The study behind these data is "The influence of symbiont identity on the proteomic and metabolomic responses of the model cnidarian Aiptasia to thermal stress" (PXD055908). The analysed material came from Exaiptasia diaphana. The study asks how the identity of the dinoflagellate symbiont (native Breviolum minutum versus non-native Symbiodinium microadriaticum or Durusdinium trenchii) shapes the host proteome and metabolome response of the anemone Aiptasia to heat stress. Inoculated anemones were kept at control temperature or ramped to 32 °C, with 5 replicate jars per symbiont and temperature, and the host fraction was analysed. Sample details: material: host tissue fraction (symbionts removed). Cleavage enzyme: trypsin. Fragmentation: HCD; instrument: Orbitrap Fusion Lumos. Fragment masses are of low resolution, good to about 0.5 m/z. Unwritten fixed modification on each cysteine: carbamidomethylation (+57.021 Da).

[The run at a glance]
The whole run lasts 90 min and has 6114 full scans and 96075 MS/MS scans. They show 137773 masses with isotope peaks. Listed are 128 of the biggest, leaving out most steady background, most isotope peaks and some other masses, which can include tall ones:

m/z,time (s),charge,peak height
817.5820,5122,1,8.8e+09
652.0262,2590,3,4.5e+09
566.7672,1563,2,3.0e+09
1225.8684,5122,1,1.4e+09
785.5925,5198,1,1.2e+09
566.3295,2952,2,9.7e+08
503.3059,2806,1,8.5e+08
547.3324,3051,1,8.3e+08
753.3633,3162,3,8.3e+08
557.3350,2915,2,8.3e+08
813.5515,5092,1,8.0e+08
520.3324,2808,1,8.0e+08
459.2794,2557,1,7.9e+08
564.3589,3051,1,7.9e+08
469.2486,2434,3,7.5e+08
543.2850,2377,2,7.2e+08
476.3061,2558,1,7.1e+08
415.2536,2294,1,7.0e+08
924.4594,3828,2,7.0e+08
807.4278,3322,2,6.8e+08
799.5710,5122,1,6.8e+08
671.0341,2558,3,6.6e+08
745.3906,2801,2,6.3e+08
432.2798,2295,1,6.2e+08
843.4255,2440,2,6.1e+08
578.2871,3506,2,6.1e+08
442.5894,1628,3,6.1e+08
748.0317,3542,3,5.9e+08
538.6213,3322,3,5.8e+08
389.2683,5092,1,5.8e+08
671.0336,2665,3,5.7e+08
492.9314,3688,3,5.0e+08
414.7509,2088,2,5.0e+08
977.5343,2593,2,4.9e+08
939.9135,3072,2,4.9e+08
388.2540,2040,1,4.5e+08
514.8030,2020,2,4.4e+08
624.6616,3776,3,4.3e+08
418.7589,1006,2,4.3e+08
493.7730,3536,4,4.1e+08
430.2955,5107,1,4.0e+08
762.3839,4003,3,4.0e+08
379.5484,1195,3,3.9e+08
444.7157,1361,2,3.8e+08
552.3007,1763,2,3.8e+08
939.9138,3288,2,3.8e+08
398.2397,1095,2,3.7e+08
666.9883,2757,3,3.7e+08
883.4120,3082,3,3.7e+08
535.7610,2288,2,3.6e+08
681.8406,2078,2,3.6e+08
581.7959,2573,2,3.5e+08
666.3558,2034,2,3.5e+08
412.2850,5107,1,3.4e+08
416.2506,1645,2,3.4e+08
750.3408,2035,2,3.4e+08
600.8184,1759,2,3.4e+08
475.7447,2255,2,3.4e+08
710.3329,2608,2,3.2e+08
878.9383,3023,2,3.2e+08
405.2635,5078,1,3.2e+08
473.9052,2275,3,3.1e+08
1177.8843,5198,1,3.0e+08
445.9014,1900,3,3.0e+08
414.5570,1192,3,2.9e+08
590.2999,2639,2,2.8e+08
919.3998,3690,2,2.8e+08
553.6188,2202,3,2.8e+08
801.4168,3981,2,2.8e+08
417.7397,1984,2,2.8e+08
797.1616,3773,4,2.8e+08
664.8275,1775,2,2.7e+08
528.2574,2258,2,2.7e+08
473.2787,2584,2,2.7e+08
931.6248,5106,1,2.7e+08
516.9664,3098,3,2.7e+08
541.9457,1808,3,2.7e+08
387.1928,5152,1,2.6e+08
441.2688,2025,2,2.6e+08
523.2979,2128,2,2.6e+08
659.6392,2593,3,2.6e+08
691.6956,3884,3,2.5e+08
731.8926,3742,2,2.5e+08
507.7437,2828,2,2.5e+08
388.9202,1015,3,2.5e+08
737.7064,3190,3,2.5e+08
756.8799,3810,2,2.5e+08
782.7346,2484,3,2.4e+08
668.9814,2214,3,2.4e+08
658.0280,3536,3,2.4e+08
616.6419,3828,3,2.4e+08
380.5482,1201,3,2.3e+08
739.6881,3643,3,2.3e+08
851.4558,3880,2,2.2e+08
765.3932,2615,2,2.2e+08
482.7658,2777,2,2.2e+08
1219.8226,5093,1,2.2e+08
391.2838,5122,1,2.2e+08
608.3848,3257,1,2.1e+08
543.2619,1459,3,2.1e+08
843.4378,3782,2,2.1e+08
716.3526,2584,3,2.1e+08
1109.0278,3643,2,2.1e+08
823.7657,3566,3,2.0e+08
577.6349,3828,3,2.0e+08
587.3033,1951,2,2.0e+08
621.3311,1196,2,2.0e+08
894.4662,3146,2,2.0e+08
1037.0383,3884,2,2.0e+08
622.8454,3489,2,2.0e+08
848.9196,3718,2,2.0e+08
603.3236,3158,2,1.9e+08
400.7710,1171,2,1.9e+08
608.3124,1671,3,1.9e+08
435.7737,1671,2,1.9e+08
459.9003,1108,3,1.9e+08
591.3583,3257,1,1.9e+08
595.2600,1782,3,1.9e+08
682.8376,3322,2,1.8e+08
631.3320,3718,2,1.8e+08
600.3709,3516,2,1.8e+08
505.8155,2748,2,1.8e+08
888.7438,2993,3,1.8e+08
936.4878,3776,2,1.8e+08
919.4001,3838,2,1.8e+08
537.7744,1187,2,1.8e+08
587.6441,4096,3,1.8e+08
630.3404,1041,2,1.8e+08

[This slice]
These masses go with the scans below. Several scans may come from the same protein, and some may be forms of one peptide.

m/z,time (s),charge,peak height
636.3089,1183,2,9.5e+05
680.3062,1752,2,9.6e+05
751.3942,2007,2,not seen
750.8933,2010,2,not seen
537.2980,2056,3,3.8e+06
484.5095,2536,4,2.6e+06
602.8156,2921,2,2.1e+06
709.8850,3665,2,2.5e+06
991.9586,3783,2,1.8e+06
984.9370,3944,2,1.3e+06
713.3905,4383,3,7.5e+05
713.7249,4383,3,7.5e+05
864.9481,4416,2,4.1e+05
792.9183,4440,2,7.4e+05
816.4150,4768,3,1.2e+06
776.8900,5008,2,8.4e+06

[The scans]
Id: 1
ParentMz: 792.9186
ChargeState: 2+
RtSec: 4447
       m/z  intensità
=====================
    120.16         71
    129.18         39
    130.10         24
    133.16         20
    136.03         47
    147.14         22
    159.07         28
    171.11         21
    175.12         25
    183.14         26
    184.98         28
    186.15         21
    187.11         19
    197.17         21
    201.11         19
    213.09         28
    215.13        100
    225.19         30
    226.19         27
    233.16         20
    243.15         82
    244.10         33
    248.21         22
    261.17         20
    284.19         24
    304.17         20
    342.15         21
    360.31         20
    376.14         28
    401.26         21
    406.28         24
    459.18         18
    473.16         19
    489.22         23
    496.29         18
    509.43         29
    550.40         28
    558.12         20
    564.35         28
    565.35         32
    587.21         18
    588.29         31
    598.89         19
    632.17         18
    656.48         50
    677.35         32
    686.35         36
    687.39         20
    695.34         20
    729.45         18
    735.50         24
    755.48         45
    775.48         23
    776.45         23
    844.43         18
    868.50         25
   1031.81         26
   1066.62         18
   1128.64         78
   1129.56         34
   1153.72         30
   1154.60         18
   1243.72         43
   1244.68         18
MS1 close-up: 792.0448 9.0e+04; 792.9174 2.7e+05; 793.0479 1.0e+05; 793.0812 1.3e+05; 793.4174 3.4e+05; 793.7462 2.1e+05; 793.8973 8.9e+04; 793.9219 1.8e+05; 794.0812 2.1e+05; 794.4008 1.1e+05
Fragment annotation:
ion	m/z
y1 +K	147.14
y5	509.43
y6 +F	656.48
y7 +V	755.48
y8 +L	868.50
y10 +PY	1128.64
y11 +D	1243.72
b2 +EL	243.15
b3 +V	342.15
y1-H2O	129.18
b2-H2O	225.19
a2	215.13
immonium F	120.16
immonium Y	136.03
y10+i	1129.56
y11+i	1244.68
Candidate peptides:
* ELVDPYLVFSFAGK (confidence 99%)
Protein: C2 domain-containing protein (A0A913YG44)

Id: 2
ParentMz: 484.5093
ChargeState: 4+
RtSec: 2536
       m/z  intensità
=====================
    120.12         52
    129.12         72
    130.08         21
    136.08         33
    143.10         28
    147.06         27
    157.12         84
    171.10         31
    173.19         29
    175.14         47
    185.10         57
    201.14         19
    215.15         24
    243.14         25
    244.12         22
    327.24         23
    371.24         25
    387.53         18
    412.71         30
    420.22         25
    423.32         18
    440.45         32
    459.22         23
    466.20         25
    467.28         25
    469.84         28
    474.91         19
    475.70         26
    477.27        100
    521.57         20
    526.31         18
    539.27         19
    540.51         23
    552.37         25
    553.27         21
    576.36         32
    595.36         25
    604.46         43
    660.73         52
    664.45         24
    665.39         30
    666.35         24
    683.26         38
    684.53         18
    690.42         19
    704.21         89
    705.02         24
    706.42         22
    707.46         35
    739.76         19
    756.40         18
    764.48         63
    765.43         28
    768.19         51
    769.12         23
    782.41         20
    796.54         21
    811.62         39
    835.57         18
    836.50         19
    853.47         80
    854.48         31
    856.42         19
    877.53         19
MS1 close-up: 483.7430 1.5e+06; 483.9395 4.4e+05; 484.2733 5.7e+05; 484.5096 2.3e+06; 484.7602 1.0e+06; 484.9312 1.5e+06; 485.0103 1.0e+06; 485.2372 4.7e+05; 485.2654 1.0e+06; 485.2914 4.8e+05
Fragment annotation:
ion	m/z
y1 +R	175.14
y5	707.46
y6 +K	835.57
y7^2 +I	474.91
y8^2 +E	539.27
y10^2 +LE	660.73
y11^2 +S	704.21
y11^3	469.84
y12^2 +A	739.76
y13^2 +G	768.19
y14^2 +S	811.62
b2 +AI	185.10
y5-NH3	690.42
a2 or y1-H2O	157.12
immonium F	120.12
Candidate peptides:
* AIESGASLEEIKQEFKR (confidence 99%)
Protein: JmjC domain-containing protein (A0A913X8R2)

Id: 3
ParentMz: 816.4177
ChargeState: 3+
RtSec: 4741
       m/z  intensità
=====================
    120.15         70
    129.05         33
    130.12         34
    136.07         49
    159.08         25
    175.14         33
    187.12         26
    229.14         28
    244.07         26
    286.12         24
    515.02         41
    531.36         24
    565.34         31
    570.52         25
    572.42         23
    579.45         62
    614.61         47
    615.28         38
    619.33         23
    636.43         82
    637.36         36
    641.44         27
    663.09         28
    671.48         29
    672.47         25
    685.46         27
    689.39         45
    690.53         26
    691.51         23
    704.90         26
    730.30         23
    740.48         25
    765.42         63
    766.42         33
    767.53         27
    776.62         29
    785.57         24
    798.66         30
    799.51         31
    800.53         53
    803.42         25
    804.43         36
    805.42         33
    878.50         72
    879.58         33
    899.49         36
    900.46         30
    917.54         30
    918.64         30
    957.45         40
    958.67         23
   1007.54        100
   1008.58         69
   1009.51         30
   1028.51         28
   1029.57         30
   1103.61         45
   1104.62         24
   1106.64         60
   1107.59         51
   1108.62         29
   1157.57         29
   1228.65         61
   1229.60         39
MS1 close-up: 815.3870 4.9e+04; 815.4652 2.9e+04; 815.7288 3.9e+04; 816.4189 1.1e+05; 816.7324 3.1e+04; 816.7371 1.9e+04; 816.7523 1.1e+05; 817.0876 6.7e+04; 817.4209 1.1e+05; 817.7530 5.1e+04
Fragment annotation:
ion	m/z
y1 +R	175.14
y5	636.43
y6 +E	765.42
y7 +I	878.50
y8 +E	1007.54
y9 +V	1106.64
b6	685.46
b7 +D	800.53
b8 +V	899.49
b9 +E	1028.51
b9^2	515.02
b10 +E	1157.57
b11 +A	1228.65
b11^2	615.28
b12^2 +L	671.48
b14^2 +VE	785.57
y2-NH3	286.12
y5-NH3	619.33
b10-H2O^2	570.52
b14-H2O^2	776.62
y4 or b10^2	579.45
immonium Y	136.07
y5+i	637.36
y6+i	766.42
y7+i	879.58
y8+i	1008.58
y9+i	1107.59
b11+i	1229.60
Candidate peptides:
* LRENATDVEEALVEIEGYLQR (confidence 99%)
Protein: C2 domain-containing protein (A0A913YG44)

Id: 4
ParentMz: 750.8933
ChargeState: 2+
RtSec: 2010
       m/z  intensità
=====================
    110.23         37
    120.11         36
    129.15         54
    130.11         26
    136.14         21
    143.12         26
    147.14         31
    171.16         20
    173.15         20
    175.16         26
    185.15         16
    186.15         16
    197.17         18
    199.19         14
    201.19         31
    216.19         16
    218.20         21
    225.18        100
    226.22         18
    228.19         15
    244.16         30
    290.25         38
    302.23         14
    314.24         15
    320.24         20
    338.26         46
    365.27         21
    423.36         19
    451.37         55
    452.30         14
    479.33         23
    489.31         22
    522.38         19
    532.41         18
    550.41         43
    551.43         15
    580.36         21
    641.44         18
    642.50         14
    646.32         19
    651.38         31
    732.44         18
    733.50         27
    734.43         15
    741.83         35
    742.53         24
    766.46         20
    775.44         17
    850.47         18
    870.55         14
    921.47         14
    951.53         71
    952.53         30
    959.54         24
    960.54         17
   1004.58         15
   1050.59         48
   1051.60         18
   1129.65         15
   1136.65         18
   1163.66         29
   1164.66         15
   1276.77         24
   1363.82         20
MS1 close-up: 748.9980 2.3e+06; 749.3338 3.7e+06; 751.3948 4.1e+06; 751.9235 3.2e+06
Fragment annotation:
ion	m/z
y1 +K	147.14
y2 +A	218.20
y3 +F	365.27
y4 +N	479.33
y5 +T	580.36
y6 +A	651.38
y7 +D	766.46
y9 +GQ	951.53
y10 +V	1050.59
y11 +L	1163.66
y12 +L	1276.77
y13 +S	1363.82
b2 +HS	225.18
b3 +L	338.26
b4 +L	451.37
b5 +V	550.41
b8 +GQD	850.47
b9 +A	921.47
b11 +TN	1136.65
y1-H2O	129.15
y2-NH3	201.19
b3-H2O	320.24
b5-H2O	532.41
b10-H2O	1004.58
a2	197.17
a4	423.36
a5	522.38
precursor-H2O^2	741.83
immonium F	120.11
b4+i	452.30
b5+i	551.43
y9+i	952.53
y10+i	1051.60
y11+i	1164.66
Candidate peptides:
* HSLLVGQDATNFAK (confidence 99%)
Protein: N(4)-(beta-N-acetylglucosaminyl)-L-asparaginase (A0A913XZI5)

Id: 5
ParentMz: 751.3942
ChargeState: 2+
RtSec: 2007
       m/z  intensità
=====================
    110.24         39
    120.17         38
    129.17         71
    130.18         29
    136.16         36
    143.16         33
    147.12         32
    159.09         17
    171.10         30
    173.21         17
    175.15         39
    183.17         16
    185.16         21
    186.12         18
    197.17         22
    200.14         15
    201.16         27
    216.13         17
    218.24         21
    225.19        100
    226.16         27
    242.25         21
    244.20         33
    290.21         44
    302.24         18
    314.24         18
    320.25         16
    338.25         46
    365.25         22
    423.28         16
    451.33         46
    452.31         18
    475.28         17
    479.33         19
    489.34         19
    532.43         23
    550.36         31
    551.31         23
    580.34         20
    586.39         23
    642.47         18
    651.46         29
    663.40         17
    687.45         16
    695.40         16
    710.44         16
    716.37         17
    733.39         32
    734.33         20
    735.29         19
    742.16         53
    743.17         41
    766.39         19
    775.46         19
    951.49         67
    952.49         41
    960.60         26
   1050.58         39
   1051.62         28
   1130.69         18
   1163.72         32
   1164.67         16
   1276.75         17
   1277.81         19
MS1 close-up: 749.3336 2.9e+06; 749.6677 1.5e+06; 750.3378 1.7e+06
Fragment annotation:
ion	m/z
y1 +K	147.12
y2 +A	218.24
y3 +F	365.25
y4 +N	479.33
y5 +T	580.34
y6 +A	651.46
y7 +D	766.39
y9 +GQ	951.49
y10 +V	1050.58
y11 +L	1163.72
y12 +L	1276.75
b2 +HS	225.19
b3 +L	338.25
b4 +L	451.33
b5 +V	550.36
b12^2	642.47
y1-H2O	129.17
y2-H2O	200.14
y2-NH3	201.16
b3-H2O	320.25
b5-H2O	532.43
a2	197.17
a4	423.28
precursor-H2O^2	742.16
immonium F	120.17
b4+i	452.31
y9+i	952.49
y10+i	1051.62
y11+i	1164.67
Candidate peptides:
* HSLLVGQDATNFAK via the M+1 peak (confidence 99%)
Protein: N(4)-(beta-N-acetylglucosaminyl)-L-asparaginase (A0A913XZI5)

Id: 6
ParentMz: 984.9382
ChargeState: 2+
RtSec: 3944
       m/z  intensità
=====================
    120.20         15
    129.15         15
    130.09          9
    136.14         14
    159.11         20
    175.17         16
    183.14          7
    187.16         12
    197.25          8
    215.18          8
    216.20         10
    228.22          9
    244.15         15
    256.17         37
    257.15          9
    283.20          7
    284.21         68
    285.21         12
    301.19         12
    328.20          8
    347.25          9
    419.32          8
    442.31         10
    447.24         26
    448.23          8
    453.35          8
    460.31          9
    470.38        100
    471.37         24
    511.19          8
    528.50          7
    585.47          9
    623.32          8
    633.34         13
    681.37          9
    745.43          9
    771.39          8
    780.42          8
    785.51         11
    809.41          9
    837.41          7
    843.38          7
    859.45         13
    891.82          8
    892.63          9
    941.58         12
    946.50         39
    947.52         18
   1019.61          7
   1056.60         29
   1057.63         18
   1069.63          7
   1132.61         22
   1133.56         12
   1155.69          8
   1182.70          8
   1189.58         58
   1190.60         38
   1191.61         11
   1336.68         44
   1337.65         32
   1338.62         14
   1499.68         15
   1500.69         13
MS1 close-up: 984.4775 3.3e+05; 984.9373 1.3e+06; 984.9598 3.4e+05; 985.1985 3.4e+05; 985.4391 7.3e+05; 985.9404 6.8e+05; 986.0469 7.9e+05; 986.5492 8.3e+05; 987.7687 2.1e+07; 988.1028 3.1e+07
Fragment annotation:
ion	m/z
y1 +R	175.17
y4 +PVV	470.38
y5 +D	585.47
y6 +C	745.43
y7 +N	859.45
y8 +S	946.50
y9 +W	1132.61
y10 +G	1189.58
y11 +F	1336.68
y13^2 +WY	843.38
b2 +GE	187.16
b3 +P	284.21
b5 +WY	633.34
b6 +F	780.42
b7 +G	837.41
y4-NH3	453.35
a3	256.17
a4	442.31
a7	809.41
b12 or y12	1499.68
immonium F	120.20
immonium Y	136.14
y4+i	471.37
y8+i	947.52
y9+i	1133.56
y10+i	1190.60
y11+i	1337.65
Candidate peptides:
* GEPWYFGWSNCDPVVR (confidence 99%)
Protein: JmjC domain-containing protein (A0A913X8R2)

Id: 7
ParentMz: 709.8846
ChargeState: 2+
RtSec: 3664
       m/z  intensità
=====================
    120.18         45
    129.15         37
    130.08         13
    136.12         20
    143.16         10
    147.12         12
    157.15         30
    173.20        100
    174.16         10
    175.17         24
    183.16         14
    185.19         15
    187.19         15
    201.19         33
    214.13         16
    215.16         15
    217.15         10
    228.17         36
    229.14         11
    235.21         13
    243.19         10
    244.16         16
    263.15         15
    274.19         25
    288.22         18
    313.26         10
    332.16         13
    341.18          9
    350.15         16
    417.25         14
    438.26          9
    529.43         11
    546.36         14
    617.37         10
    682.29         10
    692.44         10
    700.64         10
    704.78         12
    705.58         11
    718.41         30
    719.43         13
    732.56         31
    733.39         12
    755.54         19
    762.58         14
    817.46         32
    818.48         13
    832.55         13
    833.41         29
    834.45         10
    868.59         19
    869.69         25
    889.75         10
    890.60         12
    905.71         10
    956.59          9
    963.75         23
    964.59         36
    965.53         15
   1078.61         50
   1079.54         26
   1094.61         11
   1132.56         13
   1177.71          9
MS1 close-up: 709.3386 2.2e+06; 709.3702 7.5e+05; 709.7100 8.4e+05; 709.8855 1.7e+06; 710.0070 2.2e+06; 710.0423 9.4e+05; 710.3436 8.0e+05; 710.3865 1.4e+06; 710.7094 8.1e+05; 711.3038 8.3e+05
Fragment annotation:
ion	m/z
y1 +R	175.17
y2 +V	274.19
y5 +LDD	617.37
y6 +T	718.41
y7 +V	817.46
y8 +F	964.59
y9 +N	1078.61
b2 +GV	157.15
b3 +A	228.17
b4 +I	341.18
b5-NH3	438.26
a2	129.15
a4	313.26
immonium F	120.18
y6+i	719.43
y7+i	818.48
y8+i	965.53
y9+i	1079.54
Candidate peptides:
* GVAINFVTLDDVR (confidence 99%)
Protein: RNA helicase (A0A913XRY8)

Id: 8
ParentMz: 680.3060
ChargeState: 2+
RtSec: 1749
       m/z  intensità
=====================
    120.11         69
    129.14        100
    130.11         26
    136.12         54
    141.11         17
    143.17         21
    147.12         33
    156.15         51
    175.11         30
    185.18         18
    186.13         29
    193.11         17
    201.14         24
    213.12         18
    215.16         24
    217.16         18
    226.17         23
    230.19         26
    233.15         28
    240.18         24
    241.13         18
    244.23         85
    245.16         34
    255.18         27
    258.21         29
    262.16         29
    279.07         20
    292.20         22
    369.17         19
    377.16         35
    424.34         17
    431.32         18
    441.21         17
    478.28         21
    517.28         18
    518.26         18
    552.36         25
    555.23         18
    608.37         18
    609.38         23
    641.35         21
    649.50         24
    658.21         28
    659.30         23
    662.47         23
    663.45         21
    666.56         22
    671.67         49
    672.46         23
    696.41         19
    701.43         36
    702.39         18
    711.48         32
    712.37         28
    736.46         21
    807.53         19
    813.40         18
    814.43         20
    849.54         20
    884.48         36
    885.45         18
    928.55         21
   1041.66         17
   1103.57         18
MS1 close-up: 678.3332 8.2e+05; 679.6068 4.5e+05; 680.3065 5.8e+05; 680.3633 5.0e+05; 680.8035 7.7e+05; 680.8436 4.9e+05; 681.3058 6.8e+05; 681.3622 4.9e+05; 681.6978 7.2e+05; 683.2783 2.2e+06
Fragment annotation:
ion	m/z
y1 +K	147.12
y4 +SED	478.28
y5 +Y	641.35
y6 +A	712.37
y7 +T	813.40
y8 +A	884.48
b3 +FND	377.16
y1-H2O	129.14
b2-H2O	244.23
b7-H2O	701.43
b2 or y2	262.16
precursor-H2O^2	671.67
immonium Y	136.12
b7-H2O+i	702.39
y8+i	885.45
Candidate peptides:
* FNDVATAYSEDK (confidence 99%)
Protein: Peptidyl-prolyl cis-trans isomerase (A0A913WZC2)

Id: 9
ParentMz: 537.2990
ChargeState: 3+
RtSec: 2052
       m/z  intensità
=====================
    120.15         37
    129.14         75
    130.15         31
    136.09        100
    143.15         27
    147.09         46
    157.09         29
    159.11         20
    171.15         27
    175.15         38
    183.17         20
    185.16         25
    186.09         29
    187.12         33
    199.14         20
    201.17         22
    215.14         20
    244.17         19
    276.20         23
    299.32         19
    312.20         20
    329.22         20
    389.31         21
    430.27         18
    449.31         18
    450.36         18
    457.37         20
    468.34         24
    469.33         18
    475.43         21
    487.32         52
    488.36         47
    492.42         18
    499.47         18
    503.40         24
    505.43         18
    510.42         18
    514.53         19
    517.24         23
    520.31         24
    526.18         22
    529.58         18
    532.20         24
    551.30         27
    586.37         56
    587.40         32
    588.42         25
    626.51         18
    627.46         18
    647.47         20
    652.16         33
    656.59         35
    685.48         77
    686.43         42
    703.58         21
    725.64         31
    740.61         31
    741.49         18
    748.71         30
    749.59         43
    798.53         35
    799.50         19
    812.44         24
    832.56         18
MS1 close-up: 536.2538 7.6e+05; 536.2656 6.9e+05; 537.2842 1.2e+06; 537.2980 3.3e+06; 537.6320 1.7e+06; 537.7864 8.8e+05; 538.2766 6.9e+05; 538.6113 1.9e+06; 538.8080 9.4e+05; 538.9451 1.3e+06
Fragment annotation:
ion	m/z
y1 +R	175.15
y3 +PG	329.22
y4 +T	430.27
y5 +G	487.32
y5^2	244.17
y6 +V	586.37
y7 +V	685.48
y8 +I	798.53
y9^2 +H	468.34
y12^2 +YVN	656.59
b2 +LG	171.15
b3 +Q	299.32
b7	812.44
y2-NH3	215.14
y3-NH3	312.20
a2	143.15
immonium Y	136.09
y7+i	686.43
y8+i	799.50
Candidate peptides:
* LGQYVNHIVVGTPGR (confidence 99%)
Protein: RNA helicase (A0A913XRY8)

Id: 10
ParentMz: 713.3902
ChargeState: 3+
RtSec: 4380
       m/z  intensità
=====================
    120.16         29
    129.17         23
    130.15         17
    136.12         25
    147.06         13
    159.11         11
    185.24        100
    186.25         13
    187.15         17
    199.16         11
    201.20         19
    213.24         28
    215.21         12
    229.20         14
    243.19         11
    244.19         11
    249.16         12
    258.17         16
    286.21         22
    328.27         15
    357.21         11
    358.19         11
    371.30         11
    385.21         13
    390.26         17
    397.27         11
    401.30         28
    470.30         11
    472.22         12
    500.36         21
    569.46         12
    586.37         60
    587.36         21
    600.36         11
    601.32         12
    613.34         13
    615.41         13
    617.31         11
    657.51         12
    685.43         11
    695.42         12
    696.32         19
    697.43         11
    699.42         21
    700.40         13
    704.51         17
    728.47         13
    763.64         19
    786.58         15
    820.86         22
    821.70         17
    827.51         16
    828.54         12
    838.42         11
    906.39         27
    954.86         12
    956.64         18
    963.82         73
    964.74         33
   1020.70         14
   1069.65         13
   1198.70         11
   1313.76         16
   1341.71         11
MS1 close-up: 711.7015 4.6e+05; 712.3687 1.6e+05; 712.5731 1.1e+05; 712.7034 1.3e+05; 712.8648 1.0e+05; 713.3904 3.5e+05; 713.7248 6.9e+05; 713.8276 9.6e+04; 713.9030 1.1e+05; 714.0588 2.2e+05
Fragment annotation:
ion	m/z
y1 +K	147.06
y3 +NE	390.26
y5 +PV	586.37
y6 +L	699.42
y7 +K	827.51
y8 +E	956.64
y10 +EL	1198.70
y11 +D	1313.76
y11^2	657.51
y13^2 +VL	763.64
y14^2 +D	820.86
y17^2 +DGL	963.82
b2 +VI	213.24
b3 +D	328.27
b4 +G	385.21
b6 +LD	613.34
y1-H2O	129.17
y2-H2O	258.17
a2	185.24
y9 or b10	1069.65
y5+i	587.36
Candidate peptides:
* VIDGLDVLDELEKLPVNEK (confidence 99%)
Protein: Peptidyl-prolyl cis-trans isomerase (A0A913XGX3)

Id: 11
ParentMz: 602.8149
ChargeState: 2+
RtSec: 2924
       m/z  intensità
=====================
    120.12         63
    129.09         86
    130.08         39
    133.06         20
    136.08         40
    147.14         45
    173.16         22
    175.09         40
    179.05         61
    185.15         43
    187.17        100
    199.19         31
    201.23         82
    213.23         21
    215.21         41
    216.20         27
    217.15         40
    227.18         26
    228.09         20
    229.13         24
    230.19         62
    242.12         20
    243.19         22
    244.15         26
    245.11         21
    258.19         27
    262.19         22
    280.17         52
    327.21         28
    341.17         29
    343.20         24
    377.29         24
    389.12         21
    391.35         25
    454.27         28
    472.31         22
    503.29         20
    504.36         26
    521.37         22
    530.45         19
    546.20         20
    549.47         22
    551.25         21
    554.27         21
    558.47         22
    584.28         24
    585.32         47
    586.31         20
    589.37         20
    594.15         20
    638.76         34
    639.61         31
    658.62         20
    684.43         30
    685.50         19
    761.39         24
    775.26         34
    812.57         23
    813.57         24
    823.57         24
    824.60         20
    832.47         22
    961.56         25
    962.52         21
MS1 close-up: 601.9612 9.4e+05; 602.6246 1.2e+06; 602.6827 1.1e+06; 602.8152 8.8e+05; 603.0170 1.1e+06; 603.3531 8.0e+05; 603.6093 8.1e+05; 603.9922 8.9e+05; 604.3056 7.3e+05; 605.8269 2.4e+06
Fragment annotation:
ion	m/z
y1 +C	179.05
y2 +T	280.17
y4 +QL	521.37
b2 +KL	242.12
b4 +DD	472.31
b5 +I	585.32
b6 +V	684.43
b7 +Q	812.57
y2-H2O	262.19
y4-H2O	503.29
b4-H2O	454.27
precursor-H2O^2	594.15
b5+i	586.31
Candidate peptides:
* KLDDIVQLTC (confidence 90%)
Protein: VWFA domain-containing protein (A0A913XRD4)

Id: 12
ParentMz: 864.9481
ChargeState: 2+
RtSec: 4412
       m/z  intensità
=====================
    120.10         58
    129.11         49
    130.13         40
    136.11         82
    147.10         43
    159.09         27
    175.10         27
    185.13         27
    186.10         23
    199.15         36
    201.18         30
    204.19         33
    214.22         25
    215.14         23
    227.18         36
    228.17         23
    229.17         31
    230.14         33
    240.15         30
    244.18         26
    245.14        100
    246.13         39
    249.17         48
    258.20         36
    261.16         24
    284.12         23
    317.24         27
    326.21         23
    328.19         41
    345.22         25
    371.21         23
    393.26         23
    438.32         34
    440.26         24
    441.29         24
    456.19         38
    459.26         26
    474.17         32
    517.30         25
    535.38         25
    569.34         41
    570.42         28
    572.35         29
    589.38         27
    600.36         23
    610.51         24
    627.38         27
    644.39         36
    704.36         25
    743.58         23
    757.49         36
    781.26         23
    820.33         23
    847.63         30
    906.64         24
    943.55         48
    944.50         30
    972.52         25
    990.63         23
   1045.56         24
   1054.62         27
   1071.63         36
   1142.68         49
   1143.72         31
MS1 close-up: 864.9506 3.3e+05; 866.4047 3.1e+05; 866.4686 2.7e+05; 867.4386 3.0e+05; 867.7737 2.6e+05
Fragment annotation:
ion	m/z
y1 +K	147.10
y2 +G	204.19
y3 +L	317.24
y6 +NNV	644.39
y7 +I	757.49
y8 +W	943.55
y9 +Q	1071.63
y10 +A	1142.68
b4	474.17
b8	972.52
y1-H2O	129.11
y6-NH3	627.38
y9-NH3	1054.62
b2-H2O	199.15
b3-H2O	328.19
b4-H2O	456.19
b5-H2O	569.34
immonium W	159.09
y8+i	944.50
y10+i	1143.72
Candidate peptides:
* ESEQLAQWINNVLGK (confidence 99%)
Protein: Heat shock protein 75 kDa, mitochondrial (A0A913XBT8)

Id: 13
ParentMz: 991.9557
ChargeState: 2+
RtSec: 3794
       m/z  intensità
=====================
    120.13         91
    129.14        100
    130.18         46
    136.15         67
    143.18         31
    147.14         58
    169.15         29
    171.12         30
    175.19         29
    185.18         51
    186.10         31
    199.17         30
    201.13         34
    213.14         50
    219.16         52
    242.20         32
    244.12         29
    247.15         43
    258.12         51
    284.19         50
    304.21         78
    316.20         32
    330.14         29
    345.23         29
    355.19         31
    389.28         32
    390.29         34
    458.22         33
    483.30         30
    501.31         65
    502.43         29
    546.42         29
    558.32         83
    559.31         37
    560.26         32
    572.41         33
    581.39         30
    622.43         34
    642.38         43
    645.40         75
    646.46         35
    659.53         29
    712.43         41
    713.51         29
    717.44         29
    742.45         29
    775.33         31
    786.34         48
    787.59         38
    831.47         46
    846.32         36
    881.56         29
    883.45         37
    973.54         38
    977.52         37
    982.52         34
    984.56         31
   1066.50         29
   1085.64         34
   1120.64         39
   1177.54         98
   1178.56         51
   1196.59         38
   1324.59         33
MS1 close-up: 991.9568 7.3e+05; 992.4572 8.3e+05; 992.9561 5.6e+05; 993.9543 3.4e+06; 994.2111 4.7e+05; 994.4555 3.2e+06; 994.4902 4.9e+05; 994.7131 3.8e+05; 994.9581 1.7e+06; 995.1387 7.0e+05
Fragment annotation:
ion	m/z
y1 +K	147.14
y5	501.31
y6 +G	558.32
y7 +S	645.40
y8 +W	831.47
y10 +EC	1120.64
y11 +G	1177.54
y12 +F	1324.59
b2 +VF	247.15
b3 +G	304.21
b6 +LQN	659.53
y1-H2O	129.14
y3-NH3	330.14
y5-H2O	483.30
b6-NH3	642.38
a2	219.16
immonium F	120.13
y5+i	502.43
y6+i	559.31
y7+i	646.46
y11+i	1178.56
Candidate peptides:
* VFGLQNFGECWSGPGAEK (confidence 99%)
Protein: Uncharacterized protein (A0A913YL15)

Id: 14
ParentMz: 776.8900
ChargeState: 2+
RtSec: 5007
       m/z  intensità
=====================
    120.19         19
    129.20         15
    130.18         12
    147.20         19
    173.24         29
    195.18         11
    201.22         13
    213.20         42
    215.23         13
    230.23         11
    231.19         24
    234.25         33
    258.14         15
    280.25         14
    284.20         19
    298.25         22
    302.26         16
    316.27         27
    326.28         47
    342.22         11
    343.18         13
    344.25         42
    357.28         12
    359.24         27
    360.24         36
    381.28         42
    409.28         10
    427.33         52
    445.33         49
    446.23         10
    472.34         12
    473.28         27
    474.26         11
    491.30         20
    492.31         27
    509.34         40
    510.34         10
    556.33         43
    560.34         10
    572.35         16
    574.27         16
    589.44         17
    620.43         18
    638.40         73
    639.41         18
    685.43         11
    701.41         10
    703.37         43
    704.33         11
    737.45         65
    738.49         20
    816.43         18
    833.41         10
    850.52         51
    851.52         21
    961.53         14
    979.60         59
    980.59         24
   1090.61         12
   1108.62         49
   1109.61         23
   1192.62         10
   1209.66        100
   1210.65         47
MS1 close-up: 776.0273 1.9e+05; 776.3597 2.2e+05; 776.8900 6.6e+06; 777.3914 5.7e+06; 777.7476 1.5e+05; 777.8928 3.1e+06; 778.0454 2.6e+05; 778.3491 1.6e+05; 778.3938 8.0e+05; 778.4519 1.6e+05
Fragment annotation:
ion	m/z
y1 +K	147.20
y2 +S	234.25
y3 +F	381.28
y4 +Q	509.34
y5 +E	638.40
y6 +V	737.45
y7 +L	850.52
y8 +E	979.60
y9 +E	1108.62
y10 +T	1209.66
b2 +[Acetyl]-TS	231.19
b3 +I	344.25
b4 +T	445.33
b5 +E	574.27
b6 +E	703.37
b7 +L	816.43
y1-H2O	129.20
y4-H2O	491.30
y4-NH3	492.31
y5-H2O	620.43
y8-H2O	961.53
y9-H2O	1090.61
y10-NH3	1192.62
b2-H2O	213.20
b3-H2O	326.28
b4-H2O	427.33
b5-H2O	556.33
b6-H2O	685.43
a3	316.27
immonium F	120.19
b4+i	446.23
y4+i	510.34
y5+i	639.41
b6+i	704.33
y6+i	738.49
y7+i	851.52
y8+i	980.59
y9+i	1109.61
y10+i	1210.65
Candidate peptides:
* [Acetyl]-TSITEELVEQFSK (confidence 99%)
Protein: JmjC domain-containing protein (A0A913X8R2)

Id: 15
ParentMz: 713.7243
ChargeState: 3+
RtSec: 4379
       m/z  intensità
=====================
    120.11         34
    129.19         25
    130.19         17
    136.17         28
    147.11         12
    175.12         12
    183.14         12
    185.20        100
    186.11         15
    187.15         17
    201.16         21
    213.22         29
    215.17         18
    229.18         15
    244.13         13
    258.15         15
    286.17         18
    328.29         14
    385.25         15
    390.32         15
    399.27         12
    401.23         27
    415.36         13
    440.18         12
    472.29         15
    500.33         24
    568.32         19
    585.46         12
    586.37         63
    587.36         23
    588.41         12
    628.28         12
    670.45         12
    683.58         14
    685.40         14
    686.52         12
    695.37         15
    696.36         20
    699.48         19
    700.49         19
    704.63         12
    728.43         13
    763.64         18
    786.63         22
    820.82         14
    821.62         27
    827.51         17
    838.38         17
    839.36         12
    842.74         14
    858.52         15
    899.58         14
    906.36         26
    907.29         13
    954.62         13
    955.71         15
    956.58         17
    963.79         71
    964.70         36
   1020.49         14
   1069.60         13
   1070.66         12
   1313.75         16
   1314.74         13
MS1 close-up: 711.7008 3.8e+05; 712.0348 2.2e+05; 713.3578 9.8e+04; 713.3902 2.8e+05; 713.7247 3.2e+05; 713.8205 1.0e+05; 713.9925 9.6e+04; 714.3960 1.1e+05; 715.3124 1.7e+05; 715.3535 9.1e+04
Fragment annotation:
ion	m/z
y1 +K	147.11
y3 +NE	390.32
y5 +PV	586.37
y6 +L	699.48
y7 +K	827.51
y8 +E	956.58
y11 +DEL	1313.75
y13^2 +VL	763.64
y16^2 +GLD	906.36
y17^2 +D	963.79
y18^2 +I	1020.49
b2 +VI	213.22
b3 +D	328.29
b4 +G	385.25
y1-H2O	129.19
y2-H2O	258.15
y4-NH3	472.29
y5-H2O	568.32
a2	185.20
y15^3 or a6	585.46
b10 or y9	1069.60
y5+i	587.36
y11+i	1314.74
Candidate peptides:
* VIDGLDVLDELEKLPVNEK via the M+1 peak (confidence 99%)
Protein: Peptidyl-prolyl cis-trans isomerase (A0A913XGX3)

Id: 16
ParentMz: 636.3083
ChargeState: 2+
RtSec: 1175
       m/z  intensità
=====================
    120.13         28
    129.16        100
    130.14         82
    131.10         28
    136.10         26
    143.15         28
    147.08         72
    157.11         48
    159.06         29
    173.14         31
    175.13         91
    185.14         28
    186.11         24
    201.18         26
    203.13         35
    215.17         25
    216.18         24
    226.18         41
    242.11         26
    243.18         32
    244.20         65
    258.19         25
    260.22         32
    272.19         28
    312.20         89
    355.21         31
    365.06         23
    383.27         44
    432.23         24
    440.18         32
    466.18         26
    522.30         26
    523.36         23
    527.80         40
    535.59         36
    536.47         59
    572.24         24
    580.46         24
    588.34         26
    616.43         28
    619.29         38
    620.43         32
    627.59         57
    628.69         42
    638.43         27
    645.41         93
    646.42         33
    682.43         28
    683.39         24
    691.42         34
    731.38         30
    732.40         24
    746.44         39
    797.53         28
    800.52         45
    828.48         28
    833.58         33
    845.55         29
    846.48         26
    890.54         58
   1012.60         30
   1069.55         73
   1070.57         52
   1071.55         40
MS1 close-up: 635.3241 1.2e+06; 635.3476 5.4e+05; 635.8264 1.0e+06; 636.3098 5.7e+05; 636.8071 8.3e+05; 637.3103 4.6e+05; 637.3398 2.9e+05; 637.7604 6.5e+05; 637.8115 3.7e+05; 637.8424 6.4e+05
Fragment annotation:
ion	m/z
y1 +K	147.08
y6	682.43
y7 +D	797.53
y10 +GGT	1012.60
y11 +G	1069.55
y11^2	535.59
b2 +TT	203.13
b8	691.42
y1-H2O	129.16
b2-H2O	185.14
b7-H2O	572.24
a2	175.13
b3-H2O or y2-H2O	242.11
y2 or b3	260.22
precursor-H2O^2	627.59
immonium Y	136.10
y11+i	1070.57
Candidate peptides:
* TTGGGTDTSYALK (confidence 99%)
Protein: VWFA domain-containing protein (A0A913XRD4)

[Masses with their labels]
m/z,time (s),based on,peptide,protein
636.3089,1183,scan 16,TTGGGTDTSYALK,VWFA domain-containing protein (A0A913XRD4)
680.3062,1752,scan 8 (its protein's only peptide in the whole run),FNDVATAYSEDK,Peptidyl-prolyl cis-trans isomerase (A0A913WZC2) (rests on one peptide)
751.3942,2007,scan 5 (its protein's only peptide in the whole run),HSLLVGQDATNFAK via the M+1 peak,N(4)-(beta-N-acetylglucosaminyl)-L-asparaginase (A0A913XZI5) (rests on one peptide)
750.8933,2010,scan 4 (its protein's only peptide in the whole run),HSLLVGQDATNFAK,N(4)-(beta-N-acetylglucosaminyl)-L-asparaginase (A0A913XZI5) (rests on one peptide)
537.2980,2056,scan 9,LGQYVNHIVVGTPGR,RNA helicase (A0A913XRY8)
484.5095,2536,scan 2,AIESGASLEEIKQEFKR,JmjC domain-containing protein (A0A913X8R2)
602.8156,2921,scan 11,KLDDIVQLTC,VWFA domain-containing protein (A0A913XRD4)
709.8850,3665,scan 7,GVAINFVTLDDVR,RNA helicase (A0A913XRY8)
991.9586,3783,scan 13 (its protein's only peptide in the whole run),VFGLQNFGECWSGPGAEK,Uncharacterized protein (A0A913YL15) (rests on one peptide)
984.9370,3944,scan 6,GEPWYFGWSNCDPVVR,JmjC domain-containing protein (A0A913X8R2)
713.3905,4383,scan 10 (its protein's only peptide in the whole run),VIDGLDVLDELEKLPVNEK,Peptidyl-prolyl cis-trans isomerase (A0A913XGX3) (rests on one peptide)
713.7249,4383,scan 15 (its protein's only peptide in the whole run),VIDGLDVLDELEKLPVNEK via the M+1 peak,Peptidyl-prolyl cis-trans isomerase (A0A913XGX3) (rests on one peptide)
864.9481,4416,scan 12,ESEQLAQWINNVLGK,"Heat shock protein 75 kDa, mitochondrial (A0A913XBT8)"
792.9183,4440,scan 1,ELVDPYLVFSFAGK,C2 domain-containing protein (A0A913YG44)
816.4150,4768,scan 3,LRENATDVEEALVEIEGYLQR,C2 domain-containing protein (A0A913YG44)
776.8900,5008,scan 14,[Acetyl]-TSITEELVEQFSK,JmjC domain-containing protein (A0A913X8R2)

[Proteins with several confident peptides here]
- Scans 1 and 3: 2 peptides of C2 domain-containing protein (A0A913YG44). These scans cover residues 386-399 and 724-744 of its 2019 residues.
- Scans 2, 6 and 14: 3 peptides of JmjC domain-containing protein (A0A913X8R2). These scans cover residues 2-14, 19-35 and 200-215 of its 323 residues.
- Scans 7 and 9: 2 peptides of RNA helicase (A0A913XRY8). These scans cover residues 155-169 and 378-390 of its 414 residues.
- Scans 11 and 16: 2 peptides of VWFA domain-containing protein (A0A913XRD4). These scans cover residues 297-309 and 392-401 of its 401 residues.